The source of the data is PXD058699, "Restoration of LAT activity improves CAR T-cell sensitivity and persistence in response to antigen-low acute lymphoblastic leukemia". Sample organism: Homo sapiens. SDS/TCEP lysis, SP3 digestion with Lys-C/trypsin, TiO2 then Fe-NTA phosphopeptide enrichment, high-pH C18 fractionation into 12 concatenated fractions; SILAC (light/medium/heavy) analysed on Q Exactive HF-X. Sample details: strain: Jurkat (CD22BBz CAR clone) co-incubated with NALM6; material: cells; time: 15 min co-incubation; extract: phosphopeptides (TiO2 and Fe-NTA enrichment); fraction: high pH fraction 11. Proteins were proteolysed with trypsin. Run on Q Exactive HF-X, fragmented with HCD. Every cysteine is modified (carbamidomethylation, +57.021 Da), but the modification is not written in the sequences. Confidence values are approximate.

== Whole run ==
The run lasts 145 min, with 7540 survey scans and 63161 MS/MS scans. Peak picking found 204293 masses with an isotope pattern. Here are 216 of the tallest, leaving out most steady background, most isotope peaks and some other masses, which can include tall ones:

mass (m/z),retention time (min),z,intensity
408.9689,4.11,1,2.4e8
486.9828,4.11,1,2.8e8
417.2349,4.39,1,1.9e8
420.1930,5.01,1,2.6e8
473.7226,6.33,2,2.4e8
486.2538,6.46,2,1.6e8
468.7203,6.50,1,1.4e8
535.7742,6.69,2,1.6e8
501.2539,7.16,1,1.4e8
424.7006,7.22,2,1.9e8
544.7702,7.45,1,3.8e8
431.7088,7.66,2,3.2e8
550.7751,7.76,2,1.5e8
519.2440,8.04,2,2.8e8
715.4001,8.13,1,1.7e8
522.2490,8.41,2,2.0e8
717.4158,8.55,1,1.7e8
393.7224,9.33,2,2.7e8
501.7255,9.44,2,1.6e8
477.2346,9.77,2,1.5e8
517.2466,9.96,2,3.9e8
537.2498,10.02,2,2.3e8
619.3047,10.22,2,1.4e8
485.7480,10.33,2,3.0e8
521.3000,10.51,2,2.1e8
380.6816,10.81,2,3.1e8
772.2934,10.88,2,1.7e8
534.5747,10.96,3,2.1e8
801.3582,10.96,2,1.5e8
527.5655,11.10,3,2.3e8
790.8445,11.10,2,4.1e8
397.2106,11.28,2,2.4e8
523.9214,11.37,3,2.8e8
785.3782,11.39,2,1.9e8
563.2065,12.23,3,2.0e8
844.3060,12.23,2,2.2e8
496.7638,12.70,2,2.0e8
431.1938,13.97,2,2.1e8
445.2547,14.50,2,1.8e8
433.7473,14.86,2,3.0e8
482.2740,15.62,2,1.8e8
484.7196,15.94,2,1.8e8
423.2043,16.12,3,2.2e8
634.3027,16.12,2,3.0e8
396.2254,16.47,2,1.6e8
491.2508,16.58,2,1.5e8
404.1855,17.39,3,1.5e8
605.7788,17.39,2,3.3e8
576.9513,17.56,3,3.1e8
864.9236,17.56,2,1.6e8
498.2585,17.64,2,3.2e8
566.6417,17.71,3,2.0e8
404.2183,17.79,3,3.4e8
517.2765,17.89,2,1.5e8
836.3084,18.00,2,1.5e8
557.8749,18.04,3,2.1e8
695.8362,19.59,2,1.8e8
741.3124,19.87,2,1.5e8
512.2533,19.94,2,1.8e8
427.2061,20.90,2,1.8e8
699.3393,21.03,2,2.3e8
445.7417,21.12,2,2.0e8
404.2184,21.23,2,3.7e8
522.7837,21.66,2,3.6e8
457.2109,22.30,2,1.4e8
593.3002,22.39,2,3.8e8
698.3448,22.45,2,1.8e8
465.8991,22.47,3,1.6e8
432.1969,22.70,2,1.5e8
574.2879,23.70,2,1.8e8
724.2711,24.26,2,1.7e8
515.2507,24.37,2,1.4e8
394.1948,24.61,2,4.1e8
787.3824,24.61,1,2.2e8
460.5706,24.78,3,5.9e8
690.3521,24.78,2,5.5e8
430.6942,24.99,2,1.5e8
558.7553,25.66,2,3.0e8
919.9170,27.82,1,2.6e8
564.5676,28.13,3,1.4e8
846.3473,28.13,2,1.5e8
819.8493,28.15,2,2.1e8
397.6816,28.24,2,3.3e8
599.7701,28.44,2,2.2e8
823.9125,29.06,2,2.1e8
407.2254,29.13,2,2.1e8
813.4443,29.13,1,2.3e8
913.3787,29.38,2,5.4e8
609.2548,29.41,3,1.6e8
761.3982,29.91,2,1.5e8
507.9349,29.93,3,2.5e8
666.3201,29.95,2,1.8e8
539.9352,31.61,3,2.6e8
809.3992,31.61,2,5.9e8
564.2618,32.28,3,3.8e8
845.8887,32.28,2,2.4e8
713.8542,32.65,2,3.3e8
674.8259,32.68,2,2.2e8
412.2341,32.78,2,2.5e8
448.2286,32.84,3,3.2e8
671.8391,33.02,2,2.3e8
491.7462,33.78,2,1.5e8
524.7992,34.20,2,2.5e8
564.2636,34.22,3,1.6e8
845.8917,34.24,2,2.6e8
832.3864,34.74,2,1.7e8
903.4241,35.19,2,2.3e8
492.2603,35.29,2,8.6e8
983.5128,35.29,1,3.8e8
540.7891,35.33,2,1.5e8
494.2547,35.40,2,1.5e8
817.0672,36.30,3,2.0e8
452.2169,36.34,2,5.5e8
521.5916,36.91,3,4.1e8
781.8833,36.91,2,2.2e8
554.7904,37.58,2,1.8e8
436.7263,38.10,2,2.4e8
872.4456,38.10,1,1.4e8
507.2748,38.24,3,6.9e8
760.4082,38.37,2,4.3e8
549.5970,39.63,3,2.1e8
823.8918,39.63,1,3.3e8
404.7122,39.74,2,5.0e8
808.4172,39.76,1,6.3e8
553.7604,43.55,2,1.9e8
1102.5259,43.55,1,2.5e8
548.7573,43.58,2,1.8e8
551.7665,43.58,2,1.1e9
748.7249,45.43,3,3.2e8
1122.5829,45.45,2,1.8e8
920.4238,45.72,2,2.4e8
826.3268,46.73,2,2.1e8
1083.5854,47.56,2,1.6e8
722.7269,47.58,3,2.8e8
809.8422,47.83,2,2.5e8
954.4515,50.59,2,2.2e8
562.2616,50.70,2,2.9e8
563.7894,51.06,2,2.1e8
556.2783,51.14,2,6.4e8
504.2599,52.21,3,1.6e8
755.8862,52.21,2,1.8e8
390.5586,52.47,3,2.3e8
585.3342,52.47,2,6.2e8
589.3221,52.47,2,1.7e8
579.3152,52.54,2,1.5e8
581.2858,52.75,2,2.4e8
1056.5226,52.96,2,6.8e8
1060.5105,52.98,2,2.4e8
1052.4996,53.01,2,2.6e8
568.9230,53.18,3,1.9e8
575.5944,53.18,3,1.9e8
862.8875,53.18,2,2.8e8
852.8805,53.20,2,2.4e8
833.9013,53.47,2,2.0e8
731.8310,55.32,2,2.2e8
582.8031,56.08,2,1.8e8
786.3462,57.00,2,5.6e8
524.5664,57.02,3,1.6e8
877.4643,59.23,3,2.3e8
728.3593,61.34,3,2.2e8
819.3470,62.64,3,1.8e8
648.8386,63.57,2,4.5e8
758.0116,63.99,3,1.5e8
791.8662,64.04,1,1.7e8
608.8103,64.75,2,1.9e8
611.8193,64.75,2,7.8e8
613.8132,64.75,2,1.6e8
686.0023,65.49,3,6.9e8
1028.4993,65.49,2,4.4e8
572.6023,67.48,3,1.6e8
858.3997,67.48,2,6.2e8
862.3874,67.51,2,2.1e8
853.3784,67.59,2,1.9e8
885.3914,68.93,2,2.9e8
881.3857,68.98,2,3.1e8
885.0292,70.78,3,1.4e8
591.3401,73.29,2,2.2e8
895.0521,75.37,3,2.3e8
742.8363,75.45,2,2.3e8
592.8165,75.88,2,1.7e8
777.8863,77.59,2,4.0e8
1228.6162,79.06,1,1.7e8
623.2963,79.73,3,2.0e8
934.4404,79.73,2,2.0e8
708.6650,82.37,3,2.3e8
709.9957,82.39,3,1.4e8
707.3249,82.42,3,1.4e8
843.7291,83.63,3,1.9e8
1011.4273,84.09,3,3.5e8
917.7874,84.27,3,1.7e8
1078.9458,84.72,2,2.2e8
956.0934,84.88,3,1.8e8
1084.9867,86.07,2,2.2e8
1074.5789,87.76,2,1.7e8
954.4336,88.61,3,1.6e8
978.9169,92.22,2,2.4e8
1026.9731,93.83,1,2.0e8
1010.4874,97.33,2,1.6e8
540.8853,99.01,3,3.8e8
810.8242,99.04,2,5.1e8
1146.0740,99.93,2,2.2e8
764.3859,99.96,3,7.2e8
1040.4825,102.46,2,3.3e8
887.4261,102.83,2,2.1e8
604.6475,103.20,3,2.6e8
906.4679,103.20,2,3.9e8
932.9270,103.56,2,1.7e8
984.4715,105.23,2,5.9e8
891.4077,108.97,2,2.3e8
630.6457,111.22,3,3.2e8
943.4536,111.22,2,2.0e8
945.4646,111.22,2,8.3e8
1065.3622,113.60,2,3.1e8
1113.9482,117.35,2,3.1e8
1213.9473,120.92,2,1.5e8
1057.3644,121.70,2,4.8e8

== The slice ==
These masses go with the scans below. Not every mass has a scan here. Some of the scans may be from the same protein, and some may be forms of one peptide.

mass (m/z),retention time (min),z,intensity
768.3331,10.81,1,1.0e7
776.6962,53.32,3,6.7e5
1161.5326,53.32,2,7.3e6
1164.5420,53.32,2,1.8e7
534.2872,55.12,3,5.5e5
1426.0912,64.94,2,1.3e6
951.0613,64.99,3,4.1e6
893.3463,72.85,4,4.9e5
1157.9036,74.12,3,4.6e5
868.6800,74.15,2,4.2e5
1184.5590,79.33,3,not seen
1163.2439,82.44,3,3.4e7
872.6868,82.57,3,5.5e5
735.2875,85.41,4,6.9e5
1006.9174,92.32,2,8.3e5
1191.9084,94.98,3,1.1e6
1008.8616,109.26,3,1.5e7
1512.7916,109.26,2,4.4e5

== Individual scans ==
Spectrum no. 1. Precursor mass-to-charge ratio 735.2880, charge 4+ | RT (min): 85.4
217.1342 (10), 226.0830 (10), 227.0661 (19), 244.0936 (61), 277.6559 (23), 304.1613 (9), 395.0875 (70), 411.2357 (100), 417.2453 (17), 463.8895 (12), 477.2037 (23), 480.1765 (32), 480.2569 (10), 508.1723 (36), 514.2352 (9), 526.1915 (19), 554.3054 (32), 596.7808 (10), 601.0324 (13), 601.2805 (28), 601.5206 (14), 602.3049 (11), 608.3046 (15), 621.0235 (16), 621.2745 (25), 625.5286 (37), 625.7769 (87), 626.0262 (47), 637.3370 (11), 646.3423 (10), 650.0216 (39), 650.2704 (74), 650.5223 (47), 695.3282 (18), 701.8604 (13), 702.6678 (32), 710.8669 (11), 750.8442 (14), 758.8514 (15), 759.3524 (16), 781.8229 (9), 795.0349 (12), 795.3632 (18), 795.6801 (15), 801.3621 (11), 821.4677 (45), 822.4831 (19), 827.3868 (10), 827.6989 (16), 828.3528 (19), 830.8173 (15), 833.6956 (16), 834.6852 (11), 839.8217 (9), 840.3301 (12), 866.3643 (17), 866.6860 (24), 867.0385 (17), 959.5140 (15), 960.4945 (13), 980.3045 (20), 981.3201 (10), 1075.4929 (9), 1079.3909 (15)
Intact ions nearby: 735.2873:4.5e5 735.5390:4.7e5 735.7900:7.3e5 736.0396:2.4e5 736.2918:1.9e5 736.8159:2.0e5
Peptide call: DQPPFGDS(ph)DDS(ph)VEADKSS(ph)PGIHLER, uncertain, 55%; else DQPPFGDS(ph)DDS(ph)VEADKS(ph)SPGIHLER, outside chance, 25%
Peak annotations, assuming the first:
226.0830,b2-18
227.0661,b2-17
244.0936,b2
277.6559,y4^2+
304.1613,y2
411.2357,y7^2+
417.2453,y3
463.8895,y12^3+
554.3054,y4
602.3049,y10^2+
646.3423,y12-98^2+
695.3282,y12^2+
710.8669,y13-98^2+
750.8442,y13-18^2+
821.4677,y7
1075.4929,y9

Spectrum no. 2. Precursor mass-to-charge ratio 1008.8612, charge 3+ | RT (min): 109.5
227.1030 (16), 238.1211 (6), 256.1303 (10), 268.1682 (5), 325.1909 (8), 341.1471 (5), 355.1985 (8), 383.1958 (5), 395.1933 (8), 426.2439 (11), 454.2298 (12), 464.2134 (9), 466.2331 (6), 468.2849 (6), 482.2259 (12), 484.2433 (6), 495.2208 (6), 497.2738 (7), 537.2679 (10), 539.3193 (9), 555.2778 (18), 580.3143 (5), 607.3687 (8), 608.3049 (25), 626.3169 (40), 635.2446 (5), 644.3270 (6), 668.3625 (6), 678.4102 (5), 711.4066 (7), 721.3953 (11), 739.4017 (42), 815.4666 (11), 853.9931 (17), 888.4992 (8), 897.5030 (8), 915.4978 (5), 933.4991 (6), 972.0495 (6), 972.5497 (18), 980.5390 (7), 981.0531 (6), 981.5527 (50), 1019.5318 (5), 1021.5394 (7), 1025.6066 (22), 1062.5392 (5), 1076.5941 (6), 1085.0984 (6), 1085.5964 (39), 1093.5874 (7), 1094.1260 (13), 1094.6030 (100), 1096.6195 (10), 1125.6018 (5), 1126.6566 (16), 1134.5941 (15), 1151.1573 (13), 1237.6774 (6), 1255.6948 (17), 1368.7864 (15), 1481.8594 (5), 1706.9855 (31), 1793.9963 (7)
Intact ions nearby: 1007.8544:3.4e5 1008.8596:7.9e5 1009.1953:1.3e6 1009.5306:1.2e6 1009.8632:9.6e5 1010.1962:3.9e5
Peptide call: AAES(ph)LTAIPEPASPQLLETPIHASQIQK(+4), uncertain, 50%; else AAESLTAIPEPAS(ph)PQLLETPIHASQIQK(+4), uncertain, 45%
Peak annotations, assuming the first:
227.1030,int PE
238.1211,int PAS-18
256.1303,int PAS
341.1471,b4-98
395.1933,int PEPA
454.2298,b5-98
482.2259,int PEPAS
555.2778,b6-98
607.3687,y5
626.3169,b7-98
635.2446,b6-18
678.4102,y6
739.4017,b8-98
815.4666,y7
853.9931,y15^2+
888.4992,y16-18^2+
897.5030,y16^2+
972.5497,y18-18^2+
981.5527,y18^2+
1025.6066,y9
1062.5392,b11-98
1085.5964,y20-18^2+
1094.6030,y20^2+
1126.6566,y10
1151.1573,y21^2+
1237.6774,y11-18
1255.6948,y11
1368.7864,y12
1481.8594,y13
1706.9855,y15
1793.9963,y16

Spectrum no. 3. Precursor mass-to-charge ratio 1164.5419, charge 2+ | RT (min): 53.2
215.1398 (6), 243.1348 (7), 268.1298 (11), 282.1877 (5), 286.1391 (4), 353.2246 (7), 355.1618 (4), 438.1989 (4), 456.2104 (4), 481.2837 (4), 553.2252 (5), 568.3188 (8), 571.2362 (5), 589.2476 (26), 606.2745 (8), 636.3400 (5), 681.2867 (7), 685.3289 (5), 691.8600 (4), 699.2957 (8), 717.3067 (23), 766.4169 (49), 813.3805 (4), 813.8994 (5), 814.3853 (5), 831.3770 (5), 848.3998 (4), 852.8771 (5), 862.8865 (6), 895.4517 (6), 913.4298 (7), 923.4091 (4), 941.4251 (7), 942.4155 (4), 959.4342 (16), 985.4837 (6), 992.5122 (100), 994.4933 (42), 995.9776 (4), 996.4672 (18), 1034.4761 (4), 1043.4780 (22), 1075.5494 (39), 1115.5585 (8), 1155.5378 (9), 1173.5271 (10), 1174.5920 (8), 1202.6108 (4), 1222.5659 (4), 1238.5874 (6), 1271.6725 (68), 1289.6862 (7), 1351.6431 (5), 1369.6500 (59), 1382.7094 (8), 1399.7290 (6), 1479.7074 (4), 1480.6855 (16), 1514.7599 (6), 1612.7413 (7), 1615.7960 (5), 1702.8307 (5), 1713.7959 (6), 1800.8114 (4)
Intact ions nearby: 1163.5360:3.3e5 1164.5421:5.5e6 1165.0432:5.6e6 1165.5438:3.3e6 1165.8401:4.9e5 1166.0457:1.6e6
Peptide call: LEPSTSTDQPVT(ph)PEPTSQATR(+6), secure, 99%
Peak annotations:
215.1398,a2
243.1348,b2
268.1298,int PST-18
282.1877,y2
286.1391,int PST
353.2246,y3
481.2837,y4
568.3188,y5
589.2476,int PSTSTD
636.3400,y12-98^2+
685.3289,y12^2+
766.4169,y7
831.3770,b8
895.4517,y8
941.4251,b9-18
942.4155,b9-17
959.4342,b9
992.5122,y9
994.4933,y19-98^2+
1034.4761,y19-18^2+
1043.4780,y19^2+
1075.5494,y10-98
1115.5585,prec-98^2+
1173.5271,y10
1238.5874,b12-98
1271.6725,y12-98
1351.6431,y12-18
1369.6500,y12
1399.7290,y13-98
1479.7074,y13-18
1480.6855,y13-17
1514.7599,y14-98
1612.7413,y14
1615.7960,y15-98
1702.8307,y16-98
1713.7959,y15
1800.8114,y16

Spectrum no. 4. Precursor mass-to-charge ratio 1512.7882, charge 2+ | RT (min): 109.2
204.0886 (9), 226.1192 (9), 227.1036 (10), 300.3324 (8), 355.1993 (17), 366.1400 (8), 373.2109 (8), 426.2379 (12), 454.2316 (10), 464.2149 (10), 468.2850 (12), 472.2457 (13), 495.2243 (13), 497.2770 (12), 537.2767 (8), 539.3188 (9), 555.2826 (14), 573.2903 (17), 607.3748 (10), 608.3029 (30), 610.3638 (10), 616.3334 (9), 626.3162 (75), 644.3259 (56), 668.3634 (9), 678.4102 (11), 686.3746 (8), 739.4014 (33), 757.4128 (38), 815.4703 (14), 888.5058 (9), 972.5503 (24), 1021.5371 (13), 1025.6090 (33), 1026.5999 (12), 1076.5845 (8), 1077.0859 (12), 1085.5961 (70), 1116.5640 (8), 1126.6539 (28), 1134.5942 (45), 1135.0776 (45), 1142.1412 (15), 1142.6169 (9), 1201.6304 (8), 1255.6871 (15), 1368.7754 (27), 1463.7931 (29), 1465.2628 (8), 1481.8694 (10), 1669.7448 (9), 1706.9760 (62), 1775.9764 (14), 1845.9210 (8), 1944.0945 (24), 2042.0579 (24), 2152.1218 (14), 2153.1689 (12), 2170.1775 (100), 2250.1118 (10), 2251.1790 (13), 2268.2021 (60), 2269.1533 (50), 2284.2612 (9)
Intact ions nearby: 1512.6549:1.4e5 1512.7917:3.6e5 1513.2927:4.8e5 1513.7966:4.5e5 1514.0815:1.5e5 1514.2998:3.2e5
Peptide call: AAESLTAIPEPAS(ph)PQLLETPIHASQIQK(+4), secure, 99%
Peak annotations:
226.1192,int PQ
227.1036,int PE
373.2109,int SLTA
454.2316,b5-18
472.2457,b5
555.2826,b6-18
573.2903,b6
607.3748,y5
616.3334,a7
626.3162,b7-18
644.3259,b7
678.4102,y6
739.4014,b8-18
757.4128,b8
815.4703,y7
888.5058,y16-98^2+
972.5503,y18-98^2+
1021.5371,y18^2+
1025.6090,y9
1085.5961,y20-98^2+
1126.6539,y10
1134.5942,y20^2+
1142.1412,y21-98^2+
1255.6871,y11
1368.7754,y12
1463.7931,prec-98^2+
1481.8694,y13
1706.9760,y15
1944.0945,y18-98
2042.0579,y18
2170.1775,y20-98

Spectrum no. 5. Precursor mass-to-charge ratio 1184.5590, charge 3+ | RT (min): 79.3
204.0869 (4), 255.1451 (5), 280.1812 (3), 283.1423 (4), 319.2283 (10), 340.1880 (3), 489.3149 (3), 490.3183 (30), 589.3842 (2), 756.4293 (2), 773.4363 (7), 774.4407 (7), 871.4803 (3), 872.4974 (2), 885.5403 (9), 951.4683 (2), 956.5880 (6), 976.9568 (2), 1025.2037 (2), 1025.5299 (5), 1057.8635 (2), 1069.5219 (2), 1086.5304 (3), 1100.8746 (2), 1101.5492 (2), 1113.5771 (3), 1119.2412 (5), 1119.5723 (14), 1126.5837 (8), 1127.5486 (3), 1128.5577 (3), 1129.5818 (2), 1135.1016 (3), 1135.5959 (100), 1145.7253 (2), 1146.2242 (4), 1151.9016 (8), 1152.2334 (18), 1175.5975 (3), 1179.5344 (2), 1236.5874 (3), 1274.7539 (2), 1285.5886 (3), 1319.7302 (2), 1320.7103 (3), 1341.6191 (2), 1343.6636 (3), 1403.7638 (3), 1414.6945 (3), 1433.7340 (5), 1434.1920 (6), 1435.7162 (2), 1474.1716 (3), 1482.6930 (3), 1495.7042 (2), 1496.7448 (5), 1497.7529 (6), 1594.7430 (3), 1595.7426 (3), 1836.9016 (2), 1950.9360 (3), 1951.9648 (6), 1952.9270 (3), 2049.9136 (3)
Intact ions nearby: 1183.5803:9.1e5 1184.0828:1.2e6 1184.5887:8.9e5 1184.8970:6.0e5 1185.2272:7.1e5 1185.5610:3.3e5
Peptide call: GPGAPGLAHLQESQAGS(ph)DT(ph)DVEEGK(+4)APQAVPLEK(+4), favoured, 75%; else GPGAPGLAHLQES(ph)QAGS(ph)DTDVEEGK(+4)APQAVPLEK(+4), outside chance, 10%
Peak annotations, assuming the first:
255.1451,a4
280.1812,y2
283.1423,b4
340.1880,int PLE
490.3183,y4
589.3842,y5
871.4803,b10
885.5403,y8
956.5880,y9
1128.5577,b12
1145.7253,y11
1151.9016,prec-98^3+
1152.2334,prec-98^3+ isotope
1274.7539,y12
1343.6636,b14
1414.6945,b15
1482.6930,b30-98^2+

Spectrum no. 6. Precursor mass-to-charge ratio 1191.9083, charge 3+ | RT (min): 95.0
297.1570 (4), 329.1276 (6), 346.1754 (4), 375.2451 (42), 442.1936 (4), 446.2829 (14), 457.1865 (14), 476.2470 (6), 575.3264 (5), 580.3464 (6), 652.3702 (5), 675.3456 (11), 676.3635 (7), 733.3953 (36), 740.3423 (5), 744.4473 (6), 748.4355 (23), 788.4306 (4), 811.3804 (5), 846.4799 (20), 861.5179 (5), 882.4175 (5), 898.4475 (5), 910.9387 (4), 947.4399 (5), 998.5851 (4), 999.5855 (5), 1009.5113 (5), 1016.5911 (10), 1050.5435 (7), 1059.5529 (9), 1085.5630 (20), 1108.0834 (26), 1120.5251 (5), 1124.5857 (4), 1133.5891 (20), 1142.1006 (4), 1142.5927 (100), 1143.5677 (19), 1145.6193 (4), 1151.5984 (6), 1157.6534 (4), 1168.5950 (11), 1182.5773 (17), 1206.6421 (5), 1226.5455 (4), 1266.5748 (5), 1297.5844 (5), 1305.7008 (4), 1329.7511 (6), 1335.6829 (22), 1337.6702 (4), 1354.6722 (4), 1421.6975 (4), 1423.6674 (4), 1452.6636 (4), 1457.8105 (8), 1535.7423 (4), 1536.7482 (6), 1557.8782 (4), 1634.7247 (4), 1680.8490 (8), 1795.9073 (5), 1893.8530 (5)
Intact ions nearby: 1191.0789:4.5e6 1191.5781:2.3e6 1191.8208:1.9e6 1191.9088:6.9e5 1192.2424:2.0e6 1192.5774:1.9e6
Peptide call: TPKPVEPAASDLEPFTPTDQSVT(ph)PEAIAQGGQSK, probable, 90%
Peak annotations:
476.2470,y5
652.3702,b6
675.3456,y7
788.4306,y8
898.4475,y18-98^2+
947.4399,y18^2+
1085.5630,y11
1168.5950,y12-98
1206.6421,b12
1266.5748,y12
1335.6829,b13
1452.6636,y14
1680.8490,b16
1795.9073,y18-98
1893.8530,y18

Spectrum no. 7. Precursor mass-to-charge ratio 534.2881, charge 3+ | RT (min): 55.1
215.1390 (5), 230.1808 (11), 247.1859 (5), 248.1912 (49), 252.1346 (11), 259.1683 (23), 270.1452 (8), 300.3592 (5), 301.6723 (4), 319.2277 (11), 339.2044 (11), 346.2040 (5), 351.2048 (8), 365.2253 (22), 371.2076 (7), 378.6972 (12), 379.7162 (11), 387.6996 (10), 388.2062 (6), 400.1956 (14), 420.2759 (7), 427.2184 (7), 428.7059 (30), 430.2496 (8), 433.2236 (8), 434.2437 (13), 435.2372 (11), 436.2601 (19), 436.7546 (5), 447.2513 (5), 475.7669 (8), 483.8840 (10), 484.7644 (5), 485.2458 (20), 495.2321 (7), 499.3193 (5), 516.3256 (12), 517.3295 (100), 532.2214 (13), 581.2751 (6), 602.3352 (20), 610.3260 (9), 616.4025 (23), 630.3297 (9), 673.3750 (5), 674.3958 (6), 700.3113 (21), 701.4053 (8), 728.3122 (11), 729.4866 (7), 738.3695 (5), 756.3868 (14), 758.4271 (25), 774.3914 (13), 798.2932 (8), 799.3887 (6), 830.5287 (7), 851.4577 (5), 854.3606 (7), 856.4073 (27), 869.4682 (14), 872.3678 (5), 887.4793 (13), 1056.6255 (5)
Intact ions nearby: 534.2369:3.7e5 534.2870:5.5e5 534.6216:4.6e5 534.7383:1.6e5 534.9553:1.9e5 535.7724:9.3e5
Peptide call: S(ph)SGK(+4)TPETLVPTAPK(+4), uncertain, 40%; else SS(ph)GK(+4)TPETLVPTAPK(+4), outside chance, 35%; else SSGK(+4)T(ph)PETLVPTAPK(+4), outside chance, 20%
Peak annotations, assuming the first:
230.1808,y2-18
248.1912,y2
252.1346,int PTA-18
259.1683,y5^2+
270.1452,int PTA
319.2277,y3
346.2040,b4-98
387.6996,b8-98^2+
420.2759,y4
447.2513,b5-98
499.3193,y5-18
517.3295,y5
616.4025,y6
729.4866,y7
774.3914,b8-98
830.5287,y8
854.3606,b8-18
872.3678,b8
887.4793,b9-98
1056.6255,y10

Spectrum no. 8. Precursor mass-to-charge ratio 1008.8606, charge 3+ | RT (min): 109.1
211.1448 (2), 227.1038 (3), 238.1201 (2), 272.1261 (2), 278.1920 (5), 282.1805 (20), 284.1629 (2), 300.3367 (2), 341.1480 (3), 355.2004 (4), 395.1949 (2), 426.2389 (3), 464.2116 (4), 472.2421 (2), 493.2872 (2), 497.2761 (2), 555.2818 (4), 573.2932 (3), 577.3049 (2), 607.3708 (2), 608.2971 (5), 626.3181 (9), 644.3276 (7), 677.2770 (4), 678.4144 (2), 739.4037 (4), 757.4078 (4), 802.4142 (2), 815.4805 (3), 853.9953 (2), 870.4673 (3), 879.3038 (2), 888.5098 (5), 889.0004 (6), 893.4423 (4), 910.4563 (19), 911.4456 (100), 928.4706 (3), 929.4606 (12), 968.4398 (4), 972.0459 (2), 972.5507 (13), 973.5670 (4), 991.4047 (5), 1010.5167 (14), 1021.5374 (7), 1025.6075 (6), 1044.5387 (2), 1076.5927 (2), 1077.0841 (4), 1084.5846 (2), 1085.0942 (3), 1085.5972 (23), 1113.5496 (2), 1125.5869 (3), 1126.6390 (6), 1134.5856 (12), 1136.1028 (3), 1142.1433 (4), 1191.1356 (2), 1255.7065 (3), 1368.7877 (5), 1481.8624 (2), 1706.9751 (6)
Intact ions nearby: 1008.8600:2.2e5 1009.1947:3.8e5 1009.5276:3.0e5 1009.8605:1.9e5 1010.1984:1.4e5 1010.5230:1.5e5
Same neutral mass as scan 4, at another charge and at about the same time. The peaks in common include that scan's y9, y10, y11, y12, y13, y15, y18^2+ and y20^2+.
Peptide call: AAESLTAIPEPAS(ph)PQLLETPIHASQIQK(+4), secure, 99%
Peak annotations:
272.1261,b3
282.1805,int AIP
341.1480,b4-18
395.1949,int PEPA
472.2421,b5
555.2818,b6-18
573.2932,b6
607.3708,y5
626.3181,b7-18
644.3276,b7
678.4144,y6
739.4037,b8-18
757.4078,b8
815.4805,y7
853.9953,y15^2+
888.5098,y16-98^2+
928.4706,y16-18^2+
972.5507,y18-98^2+
1021.5374,y18^2+
1025.6075,y9
1085.5972,y20-98^2+
1125.5869,y20-18^2+
1126.6390,y10
1134.5856,y20^2+
1142.1433,y21-98^2+
1191.1356,y21^2+
1255.7065,y11
1368.7877,y12
1481.8624,y13
1706.9751,y15

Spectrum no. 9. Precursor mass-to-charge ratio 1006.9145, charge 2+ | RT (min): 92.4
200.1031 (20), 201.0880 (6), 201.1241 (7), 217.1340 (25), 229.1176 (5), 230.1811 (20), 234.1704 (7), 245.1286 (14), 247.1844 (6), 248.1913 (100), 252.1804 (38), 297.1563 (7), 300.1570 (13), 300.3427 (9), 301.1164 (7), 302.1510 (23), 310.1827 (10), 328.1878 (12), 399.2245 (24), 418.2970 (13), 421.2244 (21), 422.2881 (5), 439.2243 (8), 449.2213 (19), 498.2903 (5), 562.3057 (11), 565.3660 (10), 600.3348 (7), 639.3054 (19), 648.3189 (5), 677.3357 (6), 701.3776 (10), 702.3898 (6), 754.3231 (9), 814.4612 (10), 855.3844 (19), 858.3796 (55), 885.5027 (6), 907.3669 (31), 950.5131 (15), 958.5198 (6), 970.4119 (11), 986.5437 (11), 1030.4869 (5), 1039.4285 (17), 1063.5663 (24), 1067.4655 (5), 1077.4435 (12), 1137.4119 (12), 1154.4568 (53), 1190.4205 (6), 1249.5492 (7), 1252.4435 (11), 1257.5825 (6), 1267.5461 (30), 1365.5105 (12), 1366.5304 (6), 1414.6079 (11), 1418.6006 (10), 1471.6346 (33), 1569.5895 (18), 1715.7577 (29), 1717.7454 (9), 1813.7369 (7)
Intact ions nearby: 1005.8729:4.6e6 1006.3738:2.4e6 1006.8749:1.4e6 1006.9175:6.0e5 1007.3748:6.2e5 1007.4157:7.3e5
Peptide call: AQPFGFIDS(ph)DTDAEEER(+6), secure, 99%
Peak annotations:
200.1031,b2
201.0880,int AE
201.1241,int ID-28
217.1340,int PF-28
229.1176,int ID
245.1286,int PF
297.1563,b3
302.1510,int PFG
310.1827,y2
439.2243,y3
449.2213,int PFGF
562.3057,int PFGFI
639.3054,y5
648.3189,b6
677.3357,int PFGFID
754.3231,y6
855.3844,y7
858.3796,y15-98^2+
907.3669,y15^2+
970.4119,y8
1039.4285,y9-98
1137.4119,y9
1154.4568,y10-98
1252.4435,y10
1267.5461,y11-98
1365.5105,y11
1414.6079,y12-98
1471.6346,y13-98
1569.5895,y13
1715.7577,y15-98
1813.7369,y15

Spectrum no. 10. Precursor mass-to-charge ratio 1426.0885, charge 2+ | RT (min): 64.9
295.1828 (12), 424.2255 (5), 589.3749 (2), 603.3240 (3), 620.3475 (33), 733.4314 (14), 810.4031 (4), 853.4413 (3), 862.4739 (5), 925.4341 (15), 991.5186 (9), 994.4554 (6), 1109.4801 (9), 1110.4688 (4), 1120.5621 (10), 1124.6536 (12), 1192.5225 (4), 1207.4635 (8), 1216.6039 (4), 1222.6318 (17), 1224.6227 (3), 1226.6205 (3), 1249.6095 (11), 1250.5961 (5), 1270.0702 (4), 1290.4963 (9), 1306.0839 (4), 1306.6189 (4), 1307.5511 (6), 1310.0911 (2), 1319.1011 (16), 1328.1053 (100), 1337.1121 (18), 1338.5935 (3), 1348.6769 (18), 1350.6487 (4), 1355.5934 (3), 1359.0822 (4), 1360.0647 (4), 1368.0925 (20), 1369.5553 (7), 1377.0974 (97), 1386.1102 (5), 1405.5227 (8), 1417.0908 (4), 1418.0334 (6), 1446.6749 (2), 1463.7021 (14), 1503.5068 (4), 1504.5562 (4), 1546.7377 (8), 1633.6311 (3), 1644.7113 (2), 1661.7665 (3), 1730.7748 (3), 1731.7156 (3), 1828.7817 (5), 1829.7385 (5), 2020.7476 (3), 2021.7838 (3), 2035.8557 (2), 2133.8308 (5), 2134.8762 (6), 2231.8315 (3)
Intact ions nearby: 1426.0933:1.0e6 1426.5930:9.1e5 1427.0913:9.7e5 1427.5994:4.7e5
Peptide call: SQTTTER(+6)DS(ph)DT(ph)DVEEEELPVENR(+6), secure, 98%
Peak annotations:
295.1828,y2
424.2255,y3
603.3240,y5-17
620.3475,y5
733.4314,y6
810.4031,b7
862.4739,y7
925.4341,b8
991.5186,y8
994.4554,b9-98
1109.4801,b10-98
1120.5621,y9
1207.4635,b10
1249.6095,y10
1290.4963,b11-98
1348.6769,y11
1377.0974,prec-98^2+
1405.5227,b12-98
1417.0908,prec-18^2+
1446.6749,y12-17
1463.7021,y12
1503.5068,b12
1546.7377,y13-98
1633.6311,b14-98
1644.7113,y13
1661.7665,y14-98
2231.8315,b18

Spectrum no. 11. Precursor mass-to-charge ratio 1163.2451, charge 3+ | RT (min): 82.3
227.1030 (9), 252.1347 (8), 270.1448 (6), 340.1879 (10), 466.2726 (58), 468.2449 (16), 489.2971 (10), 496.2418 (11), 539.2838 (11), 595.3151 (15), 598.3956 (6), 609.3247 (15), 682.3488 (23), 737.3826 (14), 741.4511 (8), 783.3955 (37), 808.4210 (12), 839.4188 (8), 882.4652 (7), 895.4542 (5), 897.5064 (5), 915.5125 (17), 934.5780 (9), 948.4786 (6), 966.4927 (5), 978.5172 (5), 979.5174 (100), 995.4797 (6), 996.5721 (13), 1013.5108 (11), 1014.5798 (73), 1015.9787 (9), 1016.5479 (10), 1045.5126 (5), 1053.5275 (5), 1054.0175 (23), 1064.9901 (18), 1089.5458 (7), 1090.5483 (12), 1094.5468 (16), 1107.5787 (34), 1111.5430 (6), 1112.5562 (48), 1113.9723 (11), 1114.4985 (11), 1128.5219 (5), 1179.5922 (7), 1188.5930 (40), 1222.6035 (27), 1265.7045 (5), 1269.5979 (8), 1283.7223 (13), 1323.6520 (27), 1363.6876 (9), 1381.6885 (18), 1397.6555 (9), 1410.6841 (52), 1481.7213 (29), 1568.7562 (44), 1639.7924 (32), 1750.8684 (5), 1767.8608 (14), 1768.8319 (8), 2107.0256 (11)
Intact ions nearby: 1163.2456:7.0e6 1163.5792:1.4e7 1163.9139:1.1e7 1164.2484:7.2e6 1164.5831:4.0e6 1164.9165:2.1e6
Peptide call: SSVK(+4)T(ph)PETVVPTAPELQASASTDQPVTSEPTSR(+6), uncertain, 55%; else SS(ph)VK(+4)TPETVVPTAPELQASASTDQPVTSEPTSR(+6), outside chance, 20%; else S(ph)SVK(+4)TPETVVPTAPELQASASTDQPVTSEPTSR(+6), outside chance, 20%
Peak annotations, assuming the first:
227.1030,int PE
252.1347,int PTA-18
270.1448,int PTA
340.1879,int PEL
466.2726,y4
468.2449,int PELQ
489.2971,b5-98
496.2418,int PTAPE
539.2838,int PELQA
595.3151,y5
609.3247,int PTAPEL
682.3488,y6
783.3955,y7
882.4652,y8
915.5125,b9-98
979.5174,y9
995.4797,b9-18
1014.5798,b10-98
1045.5126,y20-17^2+
1054.0175,y20^2+
1089.5458,y21^2+
1090.5483,y10-17
1094.5468,b10-18
1107.5787,y10
1112.5562,b10
1179.5922,y23-18^2+
1188.5930,y23^2+
1222.6035,y11
1283.7223,b13-98
1323.6520,y12
1363.6876,b13-18
1381.6885,b13
1410.6841,y13
1481.7213,y14
1568.7562,y15
1639.7924,y16
1767.8608,y17
2107.0256,y20

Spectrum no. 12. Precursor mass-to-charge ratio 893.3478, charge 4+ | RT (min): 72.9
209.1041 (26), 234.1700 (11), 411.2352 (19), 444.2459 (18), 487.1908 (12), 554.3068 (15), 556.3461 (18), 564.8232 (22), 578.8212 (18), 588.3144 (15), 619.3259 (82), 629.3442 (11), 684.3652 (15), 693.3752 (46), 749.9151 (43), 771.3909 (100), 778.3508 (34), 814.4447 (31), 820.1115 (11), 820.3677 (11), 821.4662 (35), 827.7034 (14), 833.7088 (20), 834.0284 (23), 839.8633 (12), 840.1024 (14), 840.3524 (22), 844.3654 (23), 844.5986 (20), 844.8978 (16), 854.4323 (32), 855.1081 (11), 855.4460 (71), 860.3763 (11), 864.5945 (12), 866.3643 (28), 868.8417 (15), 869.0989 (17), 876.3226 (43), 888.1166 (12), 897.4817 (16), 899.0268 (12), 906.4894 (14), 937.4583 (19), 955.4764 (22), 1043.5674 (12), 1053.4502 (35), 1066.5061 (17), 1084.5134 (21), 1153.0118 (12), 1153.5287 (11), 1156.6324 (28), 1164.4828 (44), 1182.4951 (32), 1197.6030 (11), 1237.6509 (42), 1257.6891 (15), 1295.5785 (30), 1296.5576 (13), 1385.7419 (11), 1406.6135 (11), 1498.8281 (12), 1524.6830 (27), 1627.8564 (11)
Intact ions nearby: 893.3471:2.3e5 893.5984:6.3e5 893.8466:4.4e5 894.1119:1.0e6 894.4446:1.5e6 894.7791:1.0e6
Peptide call: AHS(ph)EKDQPPFGDSDDS(ph)VEADKS(ph)S(ph)PGIHLER, outside chance, 20%; else AHS(ph)EKDQPPFGDS(ph)DDSVEADKS(ph)S(ph)PGIHLER, outside chance, 15%; else AHS(ph)EKDQPPFGDS(ph)DDS(ph)VEADKSS(ph)PGIHLER, outside chance, 15%; else AHS(ph)EKDQPPFGDS(ph)DDS(ph)VEADKS(ph)SPGIHLER, outside chance, 5%
Peak annotations, assuming the first:
209.1041,b2
411.2352,y7^2+
487.1908,b8^2+
554.3068,y4
778.3508,b7-98
821.4662,y7
840.3524,y14-18^2+
868.8417,prec-98^4+
869.0989,prec-98^4+ isotope
876.3226,b7
899.0268,y23^3+

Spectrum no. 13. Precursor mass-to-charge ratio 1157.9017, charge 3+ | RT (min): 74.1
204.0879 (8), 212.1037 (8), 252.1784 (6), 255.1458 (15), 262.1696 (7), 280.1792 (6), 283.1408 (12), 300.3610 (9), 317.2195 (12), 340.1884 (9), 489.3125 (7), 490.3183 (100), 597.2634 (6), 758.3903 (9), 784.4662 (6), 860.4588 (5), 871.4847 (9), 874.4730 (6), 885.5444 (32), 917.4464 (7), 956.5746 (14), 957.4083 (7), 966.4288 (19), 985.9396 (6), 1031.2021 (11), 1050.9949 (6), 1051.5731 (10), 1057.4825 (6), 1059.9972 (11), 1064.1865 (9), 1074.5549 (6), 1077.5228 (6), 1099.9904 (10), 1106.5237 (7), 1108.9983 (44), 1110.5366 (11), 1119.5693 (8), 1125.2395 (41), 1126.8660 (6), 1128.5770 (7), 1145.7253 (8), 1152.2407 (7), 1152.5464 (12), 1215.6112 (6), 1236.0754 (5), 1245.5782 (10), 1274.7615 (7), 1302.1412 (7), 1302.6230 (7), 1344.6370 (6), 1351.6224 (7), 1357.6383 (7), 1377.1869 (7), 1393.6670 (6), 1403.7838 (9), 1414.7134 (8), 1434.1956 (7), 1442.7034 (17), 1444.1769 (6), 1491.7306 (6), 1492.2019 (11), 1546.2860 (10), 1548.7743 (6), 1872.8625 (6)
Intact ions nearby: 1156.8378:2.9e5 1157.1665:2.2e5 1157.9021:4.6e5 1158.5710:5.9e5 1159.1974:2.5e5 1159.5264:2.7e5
Peptide call: GPGAPGLAHLQESQAGS(ph)DTDVEEGK(+4)APQAVPLEK(+4), uncertain, 55%; else GPGAPGLAHLQESQAGSDT(ph)DVEEGK(+4)APQAVPLEK(+4), outside chance, 30%
Peak annotations, assuming the first:
212.1037,b3
255.1458,a4
262.1696,y2-18
280.1792,y2
283.1408,b4
340.1884,int PLE
490.3183,y4
758.3903,b9
871.4847,b10
885.5444,y8
956.5746,y9
1125.2395,prec-98^3+
1128.5770,b12
1145.7253,y11
1152.2407,prec-17^3+
1215.6112,b13
1274.7615,y12
1357.6383,y25^2+
1377.1869,y26-98^2+
1403.7838,y13
1414.7134,b15
1442.7034,b30-98^2+
1546.2860,y30-98^2+

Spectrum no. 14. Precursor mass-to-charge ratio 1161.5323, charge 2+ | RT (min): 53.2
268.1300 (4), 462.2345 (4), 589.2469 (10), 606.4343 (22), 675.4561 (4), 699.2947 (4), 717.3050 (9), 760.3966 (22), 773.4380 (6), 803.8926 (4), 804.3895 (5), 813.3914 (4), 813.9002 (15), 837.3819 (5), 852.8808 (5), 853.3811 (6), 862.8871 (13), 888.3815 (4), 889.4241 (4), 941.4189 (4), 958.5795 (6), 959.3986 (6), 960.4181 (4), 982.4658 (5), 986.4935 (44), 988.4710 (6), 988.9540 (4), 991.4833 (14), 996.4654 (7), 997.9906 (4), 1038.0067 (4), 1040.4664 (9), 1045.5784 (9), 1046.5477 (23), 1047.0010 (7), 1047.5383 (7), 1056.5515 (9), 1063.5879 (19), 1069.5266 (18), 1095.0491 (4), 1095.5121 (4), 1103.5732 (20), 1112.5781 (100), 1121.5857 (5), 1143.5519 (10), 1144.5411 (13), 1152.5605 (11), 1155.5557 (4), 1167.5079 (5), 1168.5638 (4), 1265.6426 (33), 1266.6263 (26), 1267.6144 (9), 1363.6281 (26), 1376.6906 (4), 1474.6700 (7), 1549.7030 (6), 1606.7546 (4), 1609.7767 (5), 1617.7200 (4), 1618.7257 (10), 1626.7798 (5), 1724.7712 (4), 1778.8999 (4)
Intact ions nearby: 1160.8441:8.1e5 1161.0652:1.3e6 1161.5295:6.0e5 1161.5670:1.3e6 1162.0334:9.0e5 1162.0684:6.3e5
Against scan 3, the neutral mass is about 6.02 Da lighter. Shifted by that mass, divided by the ion's charge: scan 3's y7 to 760.3966, y9 to 986.4935, y10 to 1167.5079, y12 to 1363.6281, y19^2+ to 1040.4664.
Peptide call: LEPSTSTDQPVT(ph)PEPTSQATR, probable, 90%
Peak annotations:
589.2469,int PSTSTD
760.3966,y7
941.4189,b9-18
986.4935,y9
991.4833,y19-98^2+
1040.4664,y19^2+
1069.5266,y10-98
1155.5557,b11
1167.5079,y10
1265.6426,y12-98
1363.6281,y12
1474.6700,y13-17
1609.7767,y15-98

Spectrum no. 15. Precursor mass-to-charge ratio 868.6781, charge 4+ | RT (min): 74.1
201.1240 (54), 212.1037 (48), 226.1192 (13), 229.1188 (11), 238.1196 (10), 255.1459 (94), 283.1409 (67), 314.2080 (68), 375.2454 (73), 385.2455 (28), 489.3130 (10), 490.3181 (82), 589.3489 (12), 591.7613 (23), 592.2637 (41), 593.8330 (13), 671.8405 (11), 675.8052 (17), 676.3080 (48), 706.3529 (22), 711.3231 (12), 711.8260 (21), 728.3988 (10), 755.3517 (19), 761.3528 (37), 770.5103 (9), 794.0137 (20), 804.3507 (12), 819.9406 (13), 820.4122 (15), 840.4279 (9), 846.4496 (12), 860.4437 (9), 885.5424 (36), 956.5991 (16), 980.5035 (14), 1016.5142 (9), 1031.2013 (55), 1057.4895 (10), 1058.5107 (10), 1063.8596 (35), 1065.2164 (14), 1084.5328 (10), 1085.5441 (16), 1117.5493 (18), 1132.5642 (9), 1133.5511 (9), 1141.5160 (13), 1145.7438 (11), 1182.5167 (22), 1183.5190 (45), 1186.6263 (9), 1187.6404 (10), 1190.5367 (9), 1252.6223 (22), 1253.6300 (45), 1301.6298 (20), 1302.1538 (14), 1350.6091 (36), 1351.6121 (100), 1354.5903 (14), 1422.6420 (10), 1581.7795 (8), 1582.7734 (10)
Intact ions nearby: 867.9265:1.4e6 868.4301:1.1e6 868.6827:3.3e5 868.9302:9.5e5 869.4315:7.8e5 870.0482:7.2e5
Peptide call: GPGAPGLAHLQESQAGS(ph)DTDVEEGK(+4)APQAVPLEK(+4), outside chance, 15%; else GPGAPGLAHLQES(ph)QAGSDTDVEEGK(+4)APQAVPLEK(+4), outside chance, 5%; else GPGAPGLAHLQESQAGSDT(ph)DVEEGK(+4)APQAVPLEK(+4), outside chance, 5%
Peak annotations, assuming the first:
212.1037,b3
226.1192,int PGA
255.1459,a4
283.1409,b4
490.3181,y4
589.3489,int PGLAHL
885.5424,y8
980.5035,y19-98^2+
1063.8596,y30^3+

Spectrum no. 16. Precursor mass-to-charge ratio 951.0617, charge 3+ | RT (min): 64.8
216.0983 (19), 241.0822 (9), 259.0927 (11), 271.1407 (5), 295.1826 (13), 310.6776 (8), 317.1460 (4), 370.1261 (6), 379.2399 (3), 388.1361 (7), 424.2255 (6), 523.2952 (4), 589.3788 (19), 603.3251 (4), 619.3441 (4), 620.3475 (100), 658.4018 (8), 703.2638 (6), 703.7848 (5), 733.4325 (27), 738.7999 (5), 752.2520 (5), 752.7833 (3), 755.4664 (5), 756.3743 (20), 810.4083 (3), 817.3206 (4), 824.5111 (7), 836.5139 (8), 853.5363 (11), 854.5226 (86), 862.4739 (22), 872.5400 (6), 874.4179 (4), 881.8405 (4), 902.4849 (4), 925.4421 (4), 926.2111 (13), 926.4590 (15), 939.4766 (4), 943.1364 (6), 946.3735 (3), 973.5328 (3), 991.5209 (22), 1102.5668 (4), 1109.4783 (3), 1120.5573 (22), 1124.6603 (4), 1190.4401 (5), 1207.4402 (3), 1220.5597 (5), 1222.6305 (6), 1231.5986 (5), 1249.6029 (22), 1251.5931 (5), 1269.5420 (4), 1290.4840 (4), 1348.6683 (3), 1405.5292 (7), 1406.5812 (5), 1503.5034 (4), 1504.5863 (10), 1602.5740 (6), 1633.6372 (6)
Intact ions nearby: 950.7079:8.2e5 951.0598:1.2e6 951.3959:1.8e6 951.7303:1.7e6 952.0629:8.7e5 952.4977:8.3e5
Same neutral mass as scan 10, at another charge and at about the same time. The peaks in common include scan 10's y3, y5, y6, y7, y8, y9, y10 and y11.
Peptide call: SQTTTER(+6)DS(ph)DT(ph)DVEEEELPVENR(+6), probable, 90%
Peak annotations:
216.0983,b2
241.0822,int EE-18
259.0927,int EE
295.1826,y2
310.6776,y5^2+
317.1460,b3
370.1261,int EEE-18
388.1361,int EEE
424.2255,y3
523.2952,y4
603.3251,y5-17
620.3475,y5
703.2638,b12-98^2+
733.4325,y6
752.2520,b12^2+
810.4083,b7
817.3206,b14-98^2+
862.4739,y7
881.8405,b15-98^2+
925.4421,b8
946.3735,b16-98^2+
991.5209,y8
1109.4783,b10-98
1120.5573,y9
1190.4401,b10-17
1231.5986,y10-18
1249.6029,y10
1269.5420,y21-98^2+
1348.6683,y11
1405.5292,b12-98
1503.5034,b12
1504.5863,b13-98
1602.5740,b13
1633.6372,b14-98

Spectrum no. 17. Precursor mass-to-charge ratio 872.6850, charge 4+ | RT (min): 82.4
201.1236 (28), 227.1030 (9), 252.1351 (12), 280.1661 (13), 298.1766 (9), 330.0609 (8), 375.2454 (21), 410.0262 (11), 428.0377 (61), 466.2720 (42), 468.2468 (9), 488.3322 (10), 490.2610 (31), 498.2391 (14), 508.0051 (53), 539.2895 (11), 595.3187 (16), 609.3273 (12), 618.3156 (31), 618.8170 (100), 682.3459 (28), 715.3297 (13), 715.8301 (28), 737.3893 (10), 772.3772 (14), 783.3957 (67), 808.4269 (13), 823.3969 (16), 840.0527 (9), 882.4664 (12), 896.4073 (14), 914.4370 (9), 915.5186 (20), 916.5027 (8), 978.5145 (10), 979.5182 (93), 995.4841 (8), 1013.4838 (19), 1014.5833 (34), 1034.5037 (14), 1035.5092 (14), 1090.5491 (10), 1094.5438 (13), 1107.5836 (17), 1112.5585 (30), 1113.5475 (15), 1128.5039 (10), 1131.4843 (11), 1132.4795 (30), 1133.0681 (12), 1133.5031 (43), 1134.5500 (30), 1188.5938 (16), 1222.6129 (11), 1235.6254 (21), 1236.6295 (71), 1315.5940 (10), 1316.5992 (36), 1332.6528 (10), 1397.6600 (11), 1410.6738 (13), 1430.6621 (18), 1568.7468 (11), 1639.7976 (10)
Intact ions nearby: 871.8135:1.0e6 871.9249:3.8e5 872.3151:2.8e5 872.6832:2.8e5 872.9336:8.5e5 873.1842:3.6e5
Peptide call: SSVK(+4)T(ph)PETVVPTAPELQASASTDQPVTSEPTSR(+6), uncertain, 55%; else SS(ph)VK(+4)TPETVVPTAPELQASASTDQPVTSEPTSR(+6), outside chance, 20%; else S(ph)SVK(+4)TPETVVPTAPELQASASTDQPVTSEPTSR(+6), outside chance, 15%
Peak annotations, assuming the first:
280.1661,int VPT-18
298.1766,int VPT
466.2720,y4
468.2468,int PELQ
490.2610,y9^2+
498.2391,b9-18^2+
595.3187,y5
609.3273,int PTAPEL
682.3459,y6
783.3957,y7
882.4664,y8
896.4073,b8-18
915.5186,b9-98
979.5182,y9
995.4841,b9-18
1013.4838,b9
1014.5833,b10-98
1090.5491,y10-17
1094.5438,b10-18
1107.5836,y10
1112.5585,b10
1188.5938,y23^2+
1222.6129,y11
1410.6738,y13
1568.7468,y15
1639.7976,y16

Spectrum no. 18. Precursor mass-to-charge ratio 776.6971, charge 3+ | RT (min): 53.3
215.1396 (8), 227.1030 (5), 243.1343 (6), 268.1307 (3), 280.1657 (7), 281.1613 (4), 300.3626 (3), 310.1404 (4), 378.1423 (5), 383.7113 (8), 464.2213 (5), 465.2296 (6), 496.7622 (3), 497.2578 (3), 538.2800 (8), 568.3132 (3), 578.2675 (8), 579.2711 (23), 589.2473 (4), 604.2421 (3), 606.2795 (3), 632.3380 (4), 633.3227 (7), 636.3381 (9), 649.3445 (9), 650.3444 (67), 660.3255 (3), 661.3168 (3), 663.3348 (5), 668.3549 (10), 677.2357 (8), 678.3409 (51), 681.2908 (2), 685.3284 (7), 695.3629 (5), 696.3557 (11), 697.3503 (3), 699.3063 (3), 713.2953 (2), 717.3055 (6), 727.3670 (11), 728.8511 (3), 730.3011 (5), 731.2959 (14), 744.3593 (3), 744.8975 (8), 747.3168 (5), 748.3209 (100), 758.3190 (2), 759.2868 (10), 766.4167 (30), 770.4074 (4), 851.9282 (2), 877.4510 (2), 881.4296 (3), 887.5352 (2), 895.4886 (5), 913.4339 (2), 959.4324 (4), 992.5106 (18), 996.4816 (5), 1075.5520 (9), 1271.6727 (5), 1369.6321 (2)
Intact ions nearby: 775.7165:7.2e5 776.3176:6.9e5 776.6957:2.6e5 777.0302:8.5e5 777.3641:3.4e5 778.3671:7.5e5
Same neutral mass as scan 3, at another charge and at about the same time. Shared peaks include scan 3's b2, b9, y5, y7, y9 and y12^2+.
Peptide call: LEPSTSTDQPVT(ph)PEPTSQATR(+6), probable, 90%
Peak annotations:
215.1396,a2
243.1343,b2
378.1423,int PVT(ph)
383.7113,y7^2+
496.7622,y9^2+
538.2800,y10-98^2+
568.3132,y5
578.2675,y10-18^2+
589.2473,int PSTSTD
604.2421,int PVT(ph)PE
636.3381,y12-98^2+
685.3284,y12^2+
766.4167,y7
851.9282,y16-98^2+
877.4510,y8-18
959.4324,b9
992.5106,y9
1075.5520,y10-98
1271.6727,y12-98

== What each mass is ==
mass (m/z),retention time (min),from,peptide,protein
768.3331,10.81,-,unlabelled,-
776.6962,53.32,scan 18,LEPSTSTDQPVT(ph)PEPTSQATR(+6),MDC1
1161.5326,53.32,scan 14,LEPSTSTDQPVT(ph)PEPTSQATR,MDC1
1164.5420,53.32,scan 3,LEPSTSTDQPVT(ph)PEPTSQATR(+6),MDC1
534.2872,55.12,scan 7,S(ph)SGK(+4)TPETLVPTAPK(+4) (site uncertain),MDC1
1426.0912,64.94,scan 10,SQTTTER(+6)DS(ph)DT(ph)DVEEEELPVENR(+6),MDC1
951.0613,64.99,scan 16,SQTTTER(+6)DS(ph)DT(ph)DVEEEELPVENR(+6),MDC1
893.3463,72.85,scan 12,AHS(ph)EKDQPPFGDSDDS(ph)VEADKS(ph)S(ph)PGIHLER (only a guess),"MDC1, if the peptide is right"
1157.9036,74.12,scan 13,GPGAPGLAHLQESQAGS(ph)DTDVEEGK(+4)APQAVPLEK(+4) (site uncertain),MDC1
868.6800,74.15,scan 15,GPGAPGLAHLQESQAGS(ph)DTDVEEGK(+4)APQAVPLEK(+4) (only a guess),"MDC1, if the peptide is right"
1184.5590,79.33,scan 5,GPGAPGLAHLQESQAGS(ph)DT(ph)DVEEGK(+4)APQAVPLEK(+4) (site uncertain),MDC1
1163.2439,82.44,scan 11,SSVK(+4)T(ph)PETVVPTAPELQASASTDQPVTSEPTSR(+6) (site uncertain),MDC1
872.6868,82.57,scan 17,SSVK(+4)T(ph)PETVVPTAPELQASASTDQPVTSEPTSR(+6) (site uncertain),MDC1
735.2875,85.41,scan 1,DQPPFGDS(ph)DDS(ph)VEADKSS(ph)PGIHLER (uncertain),"MDC1, if the peptide is right"
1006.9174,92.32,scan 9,AQPFGFIDS(ph)DTDAEEER(+6),MDC1
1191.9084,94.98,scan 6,TPKPVEPAASDLEPFTPTDQSVT(ph)PEAIAQGGQSK,MDC1
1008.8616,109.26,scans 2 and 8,AAESLTAIPEPAS(ph)PQLLETPIHASQIQK(+4),MDC1
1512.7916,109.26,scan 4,AAESLTAIPEPAS(ph)PQLLETPIHASQIQK(+4),MDC1

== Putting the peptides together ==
- Scans 2, 3, 4, 5, 6, 7, 8, 9, 10, 11, 13, 14, 16, 17 and 18: 8 peptides of Mediator of DNA damage checkpoint protein 1 (MDC1, Q14676). These scans cover residues 321-337, 360-393, 445-467, 1399-1434, 1481-1513, 1649-1682 and 1763-1790 of its 2089 residues. Scans 1, 12 and 15 may belong here too.